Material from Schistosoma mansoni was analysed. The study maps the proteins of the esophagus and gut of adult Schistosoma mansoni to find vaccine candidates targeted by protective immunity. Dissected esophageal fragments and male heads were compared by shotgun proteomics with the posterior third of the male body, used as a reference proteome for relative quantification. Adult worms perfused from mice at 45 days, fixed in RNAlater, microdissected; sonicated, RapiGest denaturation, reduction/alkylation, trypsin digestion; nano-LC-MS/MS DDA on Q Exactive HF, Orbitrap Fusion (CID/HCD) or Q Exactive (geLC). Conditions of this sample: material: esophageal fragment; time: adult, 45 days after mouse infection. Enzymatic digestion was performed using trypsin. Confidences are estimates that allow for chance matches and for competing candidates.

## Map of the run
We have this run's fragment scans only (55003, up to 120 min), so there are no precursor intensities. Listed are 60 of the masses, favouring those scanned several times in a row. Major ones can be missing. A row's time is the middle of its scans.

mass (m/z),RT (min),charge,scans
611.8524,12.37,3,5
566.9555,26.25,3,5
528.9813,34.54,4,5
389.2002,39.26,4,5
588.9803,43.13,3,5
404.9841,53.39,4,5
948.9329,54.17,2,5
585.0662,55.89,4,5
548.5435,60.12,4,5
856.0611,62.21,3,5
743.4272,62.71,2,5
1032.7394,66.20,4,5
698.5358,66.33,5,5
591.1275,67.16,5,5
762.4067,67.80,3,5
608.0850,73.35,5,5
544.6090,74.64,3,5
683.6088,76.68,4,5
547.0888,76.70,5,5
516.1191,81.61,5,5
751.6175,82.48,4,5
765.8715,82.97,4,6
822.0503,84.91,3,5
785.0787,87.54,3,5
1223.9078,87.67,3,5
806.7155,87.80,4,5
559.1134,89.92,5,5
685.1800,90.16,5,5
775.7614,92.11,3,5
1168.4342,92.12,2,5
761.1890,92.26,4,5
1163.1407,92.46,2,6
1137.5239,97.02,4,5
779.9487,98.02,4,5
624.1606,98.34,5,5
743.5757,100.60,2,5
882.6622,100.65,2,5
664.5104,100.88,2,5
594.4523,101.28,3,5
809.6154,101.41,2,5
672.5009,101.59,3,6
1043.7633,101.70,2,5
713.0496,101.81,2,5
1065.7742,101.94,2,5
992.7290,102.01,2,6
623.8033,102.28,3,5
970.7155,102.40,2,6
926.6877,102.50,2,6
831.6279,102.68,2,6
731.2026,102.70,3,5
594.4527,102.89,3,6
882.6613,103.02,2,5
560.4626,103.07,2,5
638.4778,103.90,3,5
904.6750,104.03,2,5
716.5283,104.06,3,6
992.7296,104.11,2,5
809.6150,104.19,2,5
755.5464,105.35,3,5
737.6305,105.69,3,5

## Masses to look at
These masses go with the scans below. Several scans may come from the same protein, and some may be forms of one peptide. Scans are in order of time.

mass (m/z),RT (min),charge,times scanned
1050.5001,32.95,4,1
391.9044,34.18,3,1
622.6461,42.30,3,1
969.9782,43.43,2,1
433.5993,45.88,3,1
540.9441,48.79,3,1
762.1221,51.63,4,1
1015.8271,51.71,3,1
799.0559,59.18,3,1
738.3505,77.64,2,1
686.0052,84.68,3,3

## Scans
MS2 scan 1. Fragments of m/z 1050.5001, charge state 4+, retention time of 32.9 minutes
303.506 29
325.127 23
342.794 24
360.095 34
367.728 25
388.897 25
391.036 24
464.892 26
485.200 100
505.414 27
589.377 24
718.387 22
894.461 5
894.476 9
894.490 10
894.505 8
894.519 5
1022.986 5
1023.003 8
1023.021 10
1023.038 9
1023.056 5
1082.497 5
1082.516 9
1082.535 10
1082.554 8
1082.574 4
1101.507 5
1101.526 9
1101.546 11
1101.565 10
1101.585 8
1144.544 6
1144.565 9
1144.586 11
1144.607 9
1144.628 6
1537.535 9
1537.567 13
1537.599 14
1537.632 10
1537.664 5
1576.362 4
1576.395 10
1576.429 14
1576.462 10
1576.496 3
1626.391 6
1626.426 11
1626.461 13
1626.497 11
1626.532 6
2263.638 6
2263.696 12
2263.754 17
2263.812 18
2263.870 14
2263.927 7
What it could be: no confident match

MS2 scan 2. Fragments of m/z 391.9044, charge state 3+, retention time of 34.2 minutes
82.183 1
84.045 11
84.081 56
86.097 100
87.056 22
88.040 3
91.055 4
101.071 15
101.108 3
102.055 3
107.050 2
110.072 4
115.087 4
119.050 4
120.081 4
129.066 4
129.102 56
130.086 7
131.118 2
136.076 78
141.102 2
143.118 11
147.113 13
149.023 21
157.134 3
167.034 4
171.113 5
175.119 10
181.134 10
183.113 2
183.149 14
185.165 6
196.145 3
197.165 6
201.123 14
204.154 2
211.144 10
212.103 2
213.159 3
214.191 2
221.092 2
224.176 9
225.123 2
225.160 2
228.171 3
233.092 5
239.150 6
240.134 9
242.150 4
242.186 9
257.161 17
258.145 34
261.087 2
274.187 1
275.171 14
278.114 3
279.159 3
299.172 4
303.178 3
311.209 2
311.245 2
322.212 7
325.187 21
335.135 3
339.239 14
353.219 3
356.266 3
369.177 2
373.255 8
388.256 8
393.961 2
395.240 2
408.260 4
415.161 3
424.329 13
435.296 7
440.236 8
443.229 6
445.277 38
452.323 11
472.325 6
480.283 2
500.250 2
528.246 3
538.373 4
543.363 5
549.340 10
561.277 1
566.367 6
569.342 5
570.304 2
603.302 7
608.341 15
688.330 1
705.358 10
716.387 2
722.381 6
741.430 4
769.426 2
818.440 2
What it could be:
  KIPINYGIQK [confident]
From: CDGSH iron-sulfur domain-containing protein 2 homologue (Q15ES6)
Assigned peaks: 84.045 immonium Q-NH3, 84.081 immonium K-NH3, 86.097 immonium L/I, 87.056 immonium N, 101.071 immonium Q, 101.108 a1, 129.102 y1-H2O, 130.086 y1-NH3, 136.076 immonium Y, 143.118 int. GI-CO, 147.113 y1, 171.113 int. GI, 183.149 int. IP-CO, 211.144 int. IP, 214.191 a2, 221.092 int. YG, 224.176 b2-H2O, 225.160 b2-NH3, 242.150 int. IQ, 242.186 b2, 257.161 y2-H2O, 258.145 y2-NH3, 275.171 y2, 278.114 int. NY, 279.159 y7+++, 299.172 int. GIQ, 311.245 a3, 322.212 b3-NH3, 325.187 int. PIN, 335.135 int. NYG, 339.239 b3, 388.256 y3, 424.329 a4, 435.296 b4-NH3, 445.277 y4, 452.323 b4, 538.373 a5, 549.340 b5-NH3, 566.367 b5, 608.341 y5, 705.358 y6-NH3, 722.381 y6, 769.426 b7-NH3, 818.440 y7-NH3
Further peaks fit a co-eluting peptide: KKVLYAVVVR, charge 3, m/z 392.26; its peaks: 175.119 y1, 274.187 y2, 356.266 b3, 373.255 y3, 472.325 y4, 543.363 y5

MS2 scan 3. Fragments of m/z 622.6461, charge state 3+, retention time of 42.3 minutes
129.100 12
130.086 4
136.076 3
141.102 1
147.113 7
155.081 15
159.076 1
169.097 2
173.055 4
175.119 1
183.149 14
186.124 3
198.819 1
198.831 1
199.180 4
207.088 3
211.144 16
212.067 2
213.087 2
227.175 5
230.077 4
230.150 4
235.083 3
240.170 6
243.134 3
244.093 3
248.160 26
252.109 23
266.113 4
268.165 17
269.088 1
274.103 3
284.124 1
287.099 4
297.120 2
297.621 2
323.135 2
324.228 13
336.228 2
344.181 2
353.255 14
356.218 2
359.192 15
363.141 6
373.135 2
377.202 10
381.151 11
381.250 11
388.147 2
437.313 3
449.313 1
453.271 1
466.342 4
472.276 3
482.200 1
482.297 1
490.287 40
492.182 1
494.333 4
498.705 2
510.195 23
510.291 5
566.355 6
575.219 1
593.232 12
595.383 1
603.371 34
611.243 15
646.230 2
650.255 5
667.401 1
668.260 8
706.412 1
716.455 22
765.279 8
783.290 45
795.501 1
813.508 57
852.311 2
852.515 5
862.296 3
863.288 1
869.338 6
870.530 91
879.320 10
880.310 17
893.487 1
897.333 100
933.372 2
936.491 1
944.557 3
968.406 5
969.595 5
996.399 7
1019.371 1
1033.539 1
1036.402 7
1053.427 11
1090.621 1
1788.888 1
What it could be:
  HNEETGDNVGPLIIETK [confident]
From: CDGSH iron-sulfur domain-containing protein 2 homologue (Q15ES6)
Assigned peaks: 130.086 y1-NH3, 147.113 y1, 155.081 int. GP, 159.076 int. TG, 173.055 int. GD, 183.149 int. PL-CO, 199.180 int. LI-CO, 211.144 int. PL, 227.175 int. LI, 230.077 int. DN, 230.150 y2-H2O, 235.083 b2-NH3, 243.134 int. IE, 244.093 int. NE, 248.160 y2, 252.109 b2, 268.165 int. GPL, 274.103 int. TGD, 287.099 int. GDN, 297.120 b5-H2O++, 324.228 int. PLI, 344.181 int. IET, 356.218 int. IIE, 359.192 y3-H2O, 363.141 b3-H2O, 373.135 int. NEE, 377.202 y3, 381.151 b3, 381.250 int. GPLI, 388.147 int. TGDN, 437.313 int. PLII, 472.276 y4-H2O, 482.200 a4, 490.287 y4, 492.182 b4-H2O, 498.705 b9++, 510.195 b4, 566.355 int. PLIIE, 593.232 b5-H2O, 603.371 y5, 611.243 b5, 650.255 b6-H2O, 667.401 int. PLIIET, 668.260 b6, 716.455 y6, 765.279 b7-H2O, 783.290 b7, 795.501 y7-H2O, 813.508 y7, 852.515 y8-H2O, 869.338 a8, 870.530 y8, 879.320 b8-H2O, 880.310 b8-NH3, 897.333 b8, 968.406 a9, 969.595 y9, 996.399 b9, 1036.402 b10-NH3, 1053.427 b10

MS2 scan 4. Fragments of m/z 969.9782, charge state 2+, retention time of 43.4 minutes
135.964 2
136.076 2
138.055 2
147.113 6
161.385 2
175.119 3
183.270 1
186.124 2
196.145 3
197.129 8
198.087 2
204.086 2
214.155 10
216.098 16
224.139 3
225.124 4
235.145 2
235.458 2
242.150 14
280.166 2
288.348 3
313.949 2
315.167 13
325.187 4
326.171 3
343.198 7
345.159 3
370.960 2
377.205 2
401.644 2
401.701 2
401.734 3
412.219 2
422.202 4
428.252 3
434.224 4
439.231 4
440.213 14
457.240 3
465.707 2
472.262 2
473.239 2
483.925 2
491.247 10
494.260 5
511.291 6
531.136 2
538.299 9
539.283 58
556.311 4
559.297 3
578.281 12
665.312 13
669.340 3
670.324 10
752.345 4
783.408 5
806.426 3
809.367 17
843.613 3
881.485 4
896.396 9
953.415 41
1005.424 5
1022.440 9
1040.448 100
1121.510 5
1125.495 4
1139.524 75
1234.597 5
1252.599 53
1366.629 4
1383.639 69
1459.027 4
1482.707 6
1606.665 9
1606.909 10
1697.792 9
What it could be:
  QLTNVMLVSGSGSSSGGTEK [confident]
From: Glycylpeptide N-tetradecanoyltransferase (A0A3Q0KKD2)
Assigned peaks: 147.113 y1, 198.087 int. TN-H2O, 214.155 a2, 216.098 int. TN, 224.139 b2-H2O, 225.124 b2-NH3, 242.150 b2, 315.167 int. TNV, 325.187 b3-H2O, 326.171 b3-NH3, 343.198 b3, 345.159 int. NVM, 377.205 y3, 428.252 int. LTNV, 434.224 y4, 439.231 b4-H2O, 440.213 b4-NH3, 457.240 b4, 473.239 y5-H2O, 491.247 y5, 538.299 b5-H2O, 539.283 b5-NH3, 556.311 b5, 578.281 y6, 665.312 y7, 669.340 b6-H2O, 670.324 b6-NH3, 752.345 y8, 783.408 b7-NH3, 809.367 y9, 881.485 b8-H2O, 896.396 y10, 953.415 y11, 1022.440 y12-H2O, 1040.448 y12, 1121.510 y13-H2O, 1139.524 y13, 1234.597 y14-H2O, 1252.599 y14, 1366.629 y15-NH3, 1383.639 y15, 1482.707 y16, 1697.792 y18

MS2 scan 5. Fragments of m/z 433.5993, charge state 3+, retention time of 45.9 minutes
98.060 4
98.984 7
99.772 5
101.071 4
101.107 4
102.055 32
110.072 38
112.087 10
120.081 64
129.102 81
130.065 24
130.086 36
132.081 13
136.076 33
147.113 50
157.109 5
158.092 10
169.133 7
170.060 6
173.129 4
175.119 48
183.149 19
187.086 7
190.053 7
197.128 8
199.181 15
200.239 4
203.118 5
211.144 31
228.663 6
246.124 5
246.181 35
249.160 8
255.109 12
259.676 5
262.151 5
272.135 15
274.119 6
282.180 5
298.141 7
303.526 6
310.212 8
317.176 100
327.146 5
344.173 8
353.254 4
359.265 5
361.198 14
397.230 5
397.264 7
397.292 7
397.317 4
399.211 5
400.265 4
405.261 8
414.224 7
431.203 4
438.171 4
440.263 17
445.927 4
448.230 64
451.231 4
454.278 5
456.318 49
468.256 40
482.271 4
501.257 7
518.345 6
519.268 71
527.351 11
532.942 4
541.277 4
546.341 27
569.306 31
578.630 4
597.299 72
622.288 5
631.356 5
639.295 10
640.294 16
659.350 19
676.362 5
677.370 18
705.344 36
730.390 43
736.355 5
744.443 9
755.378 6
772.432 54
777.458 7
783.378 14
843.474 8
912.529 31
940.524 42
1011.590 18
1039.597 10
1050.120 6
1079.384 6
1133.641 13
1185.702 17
What it could be:
  LYRLPEAPLVK [confident]
From: Glycylpeptide N-tetradecanoyltransferase (A0A3Q0KKD2)
Assigned peaks: 101.107 immonium K, 102.055 immonium E, 112.087 immonium R-NH3, 129.102 y1-H2O, 130.086 y1-NH3, 136.076 immonium Y, 147.113 y1, 228.663 y4++, 246.181 y2, 249.160 a2, 282.180 int. APL, 298.141 int. PEA, 310.212 int. PLV, 359.265 y3, 405.261 a3, 456.318 y4, 518.345 a4, 527.351 y5, 546.341 b4, 744.443 a6, 772.432 b6, 843.474 b7, 912.529 a8, 940.524 b8, 1185.702 y10

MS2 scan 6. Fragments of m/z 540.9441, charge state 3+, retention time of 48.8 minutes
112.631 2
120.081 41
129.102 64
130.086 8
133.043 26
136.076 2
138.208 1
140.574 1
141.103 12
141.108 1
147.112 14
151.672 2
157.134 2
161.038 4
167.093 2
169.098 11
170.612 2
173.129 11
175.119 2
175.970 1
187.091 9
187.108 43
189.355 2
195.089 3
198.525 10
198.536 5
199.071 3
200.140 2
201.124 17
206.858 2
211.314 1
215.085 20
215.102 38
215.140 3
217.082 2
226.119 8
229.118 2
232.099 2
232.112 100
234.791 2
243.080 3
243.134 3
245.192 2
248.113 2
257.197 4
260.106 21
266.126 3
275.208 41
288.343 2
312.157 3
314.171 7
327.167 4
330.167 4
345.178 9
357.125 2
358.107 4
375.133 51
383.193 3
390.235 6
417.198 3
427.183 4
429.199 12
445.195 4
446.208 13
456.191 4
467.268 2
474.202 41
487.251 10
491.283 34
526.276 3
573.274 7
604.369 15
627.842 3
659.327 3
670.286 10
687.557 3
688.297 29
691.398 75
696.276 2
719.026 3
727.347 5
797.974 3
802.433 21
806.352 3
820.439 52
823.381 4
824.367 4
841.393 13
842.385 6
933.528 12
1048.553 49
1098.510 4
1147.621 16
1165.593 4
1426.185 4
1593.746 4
What it could be:
  C[+57.0215]VDVVDIESITDKK [confident]
From: CDGSH iron-sulfur domain-containing protein 2 homologue (Q15ES6)
Assigned peaks: 129.102 y1-H2O, 130.086 y1-NH3, 133.043 a1, 147.112 y1, 173.129 int. SI-CO, 187.108 y3-NH3++, 199.071 int. ES-H2O, 201.124 int. SI, 215.102 int. VD, 215.140 int. IT, 217.082 int. ES, 229.118 int. DI, 232.112 a2, 243.134 int. IE, 257.197 y2-H2O, 260.106 b2, 275.208 y2, 312.157 int. IES-H2O, 314.171 int. VDV, 327.167 int. TDK-H2O, 330.167 int. IES, 345.178 int. TDK, 357.125 b3-H2O, 375.133 b3, 390.235 y3, 417.198 int. SITD, 429.199 int. DVVD, 445.195 int. DIES, 446.208 a4, 456.191 b4-H2O, 467.268 y8++, 474.202 b4, 491.283 y4, 573.274 b5, 604.369 y5, 670.286 b6-H2O, 688.297 b6, 691.398 y6, 802.433 y7-H2O, 820.439 y7, 933.528 y8, 1048.553 y9, 1147.621 y10

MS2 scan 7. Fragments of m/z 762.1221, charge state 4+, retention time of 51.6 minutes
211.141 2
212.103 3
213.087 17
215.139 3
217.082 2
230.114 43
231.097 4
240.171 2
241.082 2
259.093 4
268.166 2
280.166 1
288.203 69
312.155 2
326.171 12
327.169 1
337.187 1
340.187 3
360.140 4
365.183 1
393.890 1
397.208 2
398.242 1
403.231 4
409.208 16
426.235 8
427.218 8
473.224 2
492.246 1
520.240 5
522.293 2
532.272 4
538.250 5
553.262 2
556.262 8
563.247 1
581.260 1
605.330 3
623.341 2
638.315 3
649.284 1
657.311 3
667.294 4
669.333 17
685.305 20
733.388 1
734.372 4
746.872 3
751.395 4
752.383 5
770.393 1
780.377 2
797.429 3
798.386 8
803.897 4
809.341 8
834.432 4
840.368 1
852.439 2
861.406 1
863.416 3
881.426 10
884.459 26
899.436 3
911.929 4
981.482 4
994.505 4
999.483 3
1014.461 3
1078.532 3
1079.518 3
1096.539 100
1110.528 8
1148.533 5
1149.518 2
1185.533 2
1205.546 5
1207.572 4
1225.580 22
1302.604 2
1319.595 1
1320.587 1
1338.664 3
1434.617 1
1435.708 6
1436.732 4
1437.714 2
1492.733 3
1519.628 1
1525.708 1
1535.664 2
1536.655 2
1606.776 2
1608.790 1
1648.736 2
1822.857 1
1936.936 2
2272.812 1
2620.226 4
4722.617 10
What it could be:
  TQPVPDLTEEITDNGPIEPDSKHEDIR [confident]
From: Glycylpeptide N-tetradecanoyltransferase (A0A3Q0KKD2)
Assigned peaks: 212.103 b2-H2O, 213.087 b2-NH3, 215.139 int. LT, 217.082 int. TD, 230.114 b2, 231.097 int. TE, 241.082 int. EE-H2O, 259.093 int. EE, 268.166 int. GPI, 288.203 y2, 312.155 int. VPD, 326.171 int. PDL, 327.169 b3, 340.187 int. PIE, 360.140 int. TEE, 397.208 int. GPIE, 398.242 a4, 403.231 y3, 409.208 b4-NH3, 426.235 b4, 427.218 int. PDLT, 473.224 int. LTEE, 522.293 int. PVPDL, 532.272 y4, 556.262 int. PDLTE, 623.341 int. PVPDLT, 638.315 b6, 669.333 y5, 685.305 int. PDLTEE, 733.388 b7-H2O, 734.372 b7-NH3, 746.872 y13++, 751.395 b7, 797.429 y6, 803.897 y14++, 834.432 b8-H2O, 852.439 b8, 861.406 y15++, 884.459 y7, 911.929 y16++, 981.482 b9, 999.483 y8, 1078.532 y9-H2O, 1079.518 y9-NH3, 1096.539 y9, 1110.528 b10, 1207.572 y10-H2O, 1225.580 y10, 1338.664 y11, 1435.708 y12, 1492.733 y13, 1606.776 y14, 1822.857 y16, 2620.226 y23

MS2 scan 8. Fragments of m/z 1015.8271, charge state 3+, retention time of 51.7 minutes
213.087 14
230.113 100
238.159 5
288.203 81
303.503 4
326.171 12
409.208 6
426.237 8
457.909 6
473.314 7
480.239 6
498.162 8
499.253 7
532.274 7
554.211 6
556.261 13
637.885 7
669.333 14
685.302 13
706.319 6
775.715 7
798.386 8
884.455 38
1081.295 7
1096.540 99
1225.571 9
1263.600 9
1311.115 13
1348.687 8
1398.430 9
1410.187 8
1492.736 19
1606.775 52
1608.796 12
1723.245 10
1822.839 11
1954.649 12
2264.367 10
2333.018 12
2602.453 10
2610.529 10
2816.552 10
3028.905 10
Same neutral mass as scan 7, at another charge and at about the same time. Shared peaks include that scan's y4, y5, y7, y9, y10, y13, y14 and y16.
What it could be:
  TQPVPDLTEEITDNGPIEPDSKHEDIR [probable]
From: Glycylpeptide N-tetradecanoyltransferase (A0A3Q0KKD2)
Assigned peaks: 213.087 b2-NH3, 230.113 b2, 288.203 y2, 326.171 int. PDL, 409.208 b4-NH3, 426.237 b4, 532.274 y4, 556.261 int. PDLTE, 669.333 y5, 685.302 int. PDLTEE, 884.455 y7, 1096.540 y9, 1225.571 y10, 1492.736 y13, 1606.775 y14, 1822.839 y16

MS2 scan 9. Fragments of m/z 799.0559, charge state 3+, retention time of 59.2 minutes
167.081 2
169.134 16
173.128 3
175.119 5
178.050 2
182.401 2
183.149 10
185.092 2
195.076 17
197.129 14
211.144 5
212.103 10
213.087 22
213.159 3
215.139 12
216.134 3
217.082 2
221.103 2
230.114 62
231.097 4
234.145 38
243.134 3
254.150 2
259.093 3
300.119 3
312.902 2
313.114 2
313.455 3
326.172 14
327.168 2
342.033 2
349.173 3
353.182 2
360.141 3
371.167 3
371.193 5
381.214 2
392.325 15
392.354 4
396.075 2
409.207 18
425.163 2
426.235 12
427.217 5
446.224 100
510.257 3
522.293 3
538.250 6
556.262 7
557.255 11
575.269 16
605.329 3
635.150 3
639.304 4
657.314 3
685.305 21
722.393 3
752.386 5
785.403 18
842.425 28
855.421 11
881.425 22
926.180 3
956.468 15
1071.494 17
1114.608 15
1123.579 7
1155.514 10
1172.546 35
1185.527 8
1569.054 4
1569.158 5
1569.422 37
Compared with scan 7, this peptide measures about 650.31 Da lighter. The peaks in common include that scan's b2, b3 and b4. Moved by the same mass: that scan's y7 to 234.145 (y2 here), y8 to 349.173 (y3 here), y9 to 446.224 (y4 here), y10 to 575.269 (y5 here), y12 to 785.403 (y7 here).
What it could be:
  TQPVPDLTEEITDNGPIEPDSK [confident]
From: Glycylpeptide N-tetradecanoyltransferase (A0A3Q0KKD2)
Assigned peaks: 169.134 int. PV-CO, 183.149 int. PI-CO, 197.129 int. PV, 211.144 int. PI, 212.103 b2-H2O, 213.087 b2-NH3, 215.139 int. LT, 216.134 y2-H2O, 217.082 int. TD, 230.114 b2, 231.097 int. TE, 234.145 y2, 243.134 int. EI, 259.093 int. EE, 300.119 int. PDS, 326.172 int. PDL, 327.168 b3, 349.173 y3, 360.141 int. TEE, 409.207 b4-NH3, 426.235 b4, 427.217 int. PDLT, 446.224 y4, 522.293 int. PVPDL, 556.262 int. PDLTE, 557.255 y5-H2O, 575.269 y5, 685.305 int. PDLTEE, 785.403 y7, 842.425 y8, 956.468 y9, 1071.494 y10, 1155.514 y11-NH3, 1172.546 y11

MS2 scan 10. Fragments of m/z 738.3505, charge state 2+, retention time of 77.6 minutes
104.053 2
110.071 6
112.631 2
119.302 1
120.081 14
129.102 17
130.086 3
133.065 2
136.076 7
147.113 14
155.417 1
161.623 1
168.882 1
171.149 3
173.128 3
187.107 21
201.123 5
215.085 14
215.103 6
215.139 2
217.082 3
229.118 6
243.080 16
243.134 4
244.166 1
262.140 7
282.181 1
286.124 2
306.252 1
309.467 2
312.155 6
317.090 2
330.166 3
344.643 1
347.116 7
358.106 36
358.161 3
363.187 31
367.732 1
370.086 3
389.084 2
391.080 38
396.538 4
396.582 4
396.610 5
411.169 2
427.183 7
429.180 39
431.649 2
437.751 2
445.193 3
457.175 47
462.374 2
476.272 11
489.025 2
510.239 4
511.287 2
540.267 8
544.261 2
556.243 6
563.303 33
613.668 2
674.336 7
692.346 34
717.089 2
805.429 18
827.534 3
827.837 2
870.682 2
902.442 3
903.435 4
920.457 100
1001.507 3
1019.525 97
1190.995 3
What it could be:
  C[+39.9949]VDVVDIESITDK [likely]
From: CDGSH iron-sulfur domain-containing protein 2 homologue (Q15ES6), if the peptide is right
Assigned peaks: 129.102 y1-H2O, 130.086 y1-NH3, 147.113 y1, 173.128 int. SI-CO, 187.107 int. VD-CO, 201.123 int. SI, 215.085 a2, 215.103 int. VD, 215.139 int. IT, 217.082 int. ES, 229.118 int. DI, 243.080 b2, 243.134 int. IE, 262.140 y2, 312.155 int. IES-H2O, 330.166 int. IES, 358.106 b3, 358.161 int. DIE, 363.187 y3, 429.180 a4, 445.193 int. DIES, 457.175 b4, 476.272 y4, 556.243 b5, 563.303 y5, 674.336 y6-H2O, 692.346 y6, 805.429 y7, 902.442 y8-H2O, 903.435 y8-NH3, 920.457 y8, 1001.507 y9-H2O, 1019.525 y9

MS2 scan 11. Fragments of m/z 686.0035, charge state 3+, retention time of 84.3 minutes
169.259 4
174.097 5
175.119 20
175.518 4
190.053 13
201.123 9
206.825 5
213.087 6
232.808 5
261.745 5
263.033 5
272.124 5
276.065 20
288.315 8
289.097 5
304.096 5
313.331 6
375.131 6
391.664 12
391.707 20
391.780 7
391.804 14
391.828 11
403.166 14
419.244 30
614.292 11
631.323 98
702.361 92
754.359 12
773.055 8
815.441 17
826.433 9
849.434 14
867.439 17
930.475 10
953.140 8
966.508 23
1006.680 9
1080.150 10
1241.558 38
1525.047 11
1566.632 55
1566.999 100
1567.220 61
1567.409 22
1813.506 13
What it could be:
  [+42.0106]-M[+15.9949]NVLHTIVC[+57.0215]DIAPDMLR [confident]
From: CDGSH iron-sulfur domain-containing protein 2 homologue (Q15ES6)
Assigned peaks: 175.119 y1, 190.053 b1, 213.087 int. PD, 276.065 int. C[+57.0215]D, 304.096 b2, 375.131 int. VC[+57.0215]D, 403.166 b3, 419.244 y3, 614.292 y5-NH3, 631.323 y5, 702.361 y6, 754.359 b6, 815.441 y7, 849.434 b7-H2O, 867.439 b7, 930.475 y8, 966.508 b8, 1241.558 b10

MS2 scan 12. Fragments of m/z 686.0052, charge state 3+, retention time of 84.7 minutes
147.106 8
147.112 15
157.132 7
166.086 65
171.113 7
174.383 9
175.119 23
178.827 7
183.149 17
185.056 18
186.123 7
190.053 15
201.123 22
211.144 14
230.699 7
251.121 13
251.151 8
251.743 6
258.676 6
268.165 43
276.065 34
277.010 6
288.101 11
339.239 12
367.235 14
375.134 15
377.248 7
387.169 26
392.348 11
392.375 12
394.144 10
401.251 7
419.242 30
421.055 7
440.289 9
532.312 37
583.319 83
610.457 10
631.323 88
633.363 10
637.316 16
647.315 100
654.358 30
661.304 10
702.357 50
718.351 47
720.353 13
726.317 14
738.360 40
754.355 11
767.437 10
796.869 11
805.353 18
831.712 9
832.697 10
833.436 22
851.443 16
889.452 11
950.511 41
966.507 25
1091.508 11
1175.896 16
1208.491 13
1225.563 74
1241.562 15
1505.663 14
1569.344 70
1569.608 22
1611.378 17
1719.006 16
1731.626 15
What it could be:
  [+42.0106]-MNVLHTIVC[+57.0215]DIAPDM[+15.9949]LR [confident]
From: CDGSH iron-sulfur domain-containing protein 2 homologue (Q15ES6)
Assigned peaks: 175.119 y1, 288.101 b2, 375.134 int. VC[+57.0215]D, 387.169 b3, 583.319 y5-CH4SO, 637.316 b5, 647.315 y5, 654.358 y6-CH4SO, 718.351 y6, 720.353 b6-H2O, 738.360 b6, 767.437 y7-CH4SO, 833.436 b7-H2O, 851.443 b7, 950.511 b8, 1225.563 b10

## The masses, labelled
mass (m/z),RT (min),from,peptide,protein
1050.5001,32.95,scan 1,unassigned,-
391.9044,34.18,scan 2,KIPINYGIQK,CDGSH iron-sulfur domain-containing protein 2 homologue (Q15ES6)
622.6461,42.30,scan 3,HNEETGDNVGPLIIETK,CDGSH iron-sulfur domain-containing protein 2 homologue (Q15ES6)
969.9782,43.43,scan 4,QLTNVMLVSGSGSSSGGTEK,Glycylpeptide N-tetradecanoyltransferase (A0A3Q0KKD2)
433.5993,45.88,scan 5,LYRLPEAPLVK,Glycylpeptide N-tetradecanoyltransferase (A0A3Q0KKD2)
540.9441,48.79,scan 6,C[+57.0215]VDVVDIESITDKK,CDGSH iron-sulfur domain-containing protein 2 homologue (Q15ES6)
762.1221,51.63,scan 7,TQPVPDLTEEITDNGPIEPDSKHEDIR,Glycylpeptide N-tetradecanoyltransferase (A0A3Q0KKD2)
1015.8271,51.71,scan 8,TQPVPDLTEEITDNGPIEPDSKHEDIR,Glycylpeptide N-tetradecanoyltransferase (A0A3Q0KKD2)
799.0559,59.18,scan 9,TQPVPDLTEEITDNGPIEPDSK,Glycylpeptide N-tetradecanoyltransferase (A0A3Q0KKD2)
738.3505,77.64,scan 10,C[+39.9949]VDVVDIESITDK (uncertain),"CDGSH iron-sulfur domain-containing protein 2 homologue (Q15ES6), if the peptide is right"
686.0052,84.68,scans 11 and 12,[+42.0106]-M[+15.9949]NVLHTIVC[+57.0215]DIAPDMLR,CDGSH iron-sulfur domain-containing protein 2 homologue (Q15ES6)

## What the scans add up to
- Scans 2, 3, 6, 11 and 12: 4 peptides of CDGSH iron-sulfur domain-containing protein 2 homologue (Q15ES6). These scans cover residues 1-17, 65-74, 79-92 and 113-129 of its 132 residues. Scan 10 may belong here too.
- Scans 4, 5, 7, 8 and 9: 4 peptides of Glycylpeptide N-tetradecanoyltransferase (A0A3Q0KKD2). These scans cover residues 52-71, 82-108 and 288-298 of its 458 residues.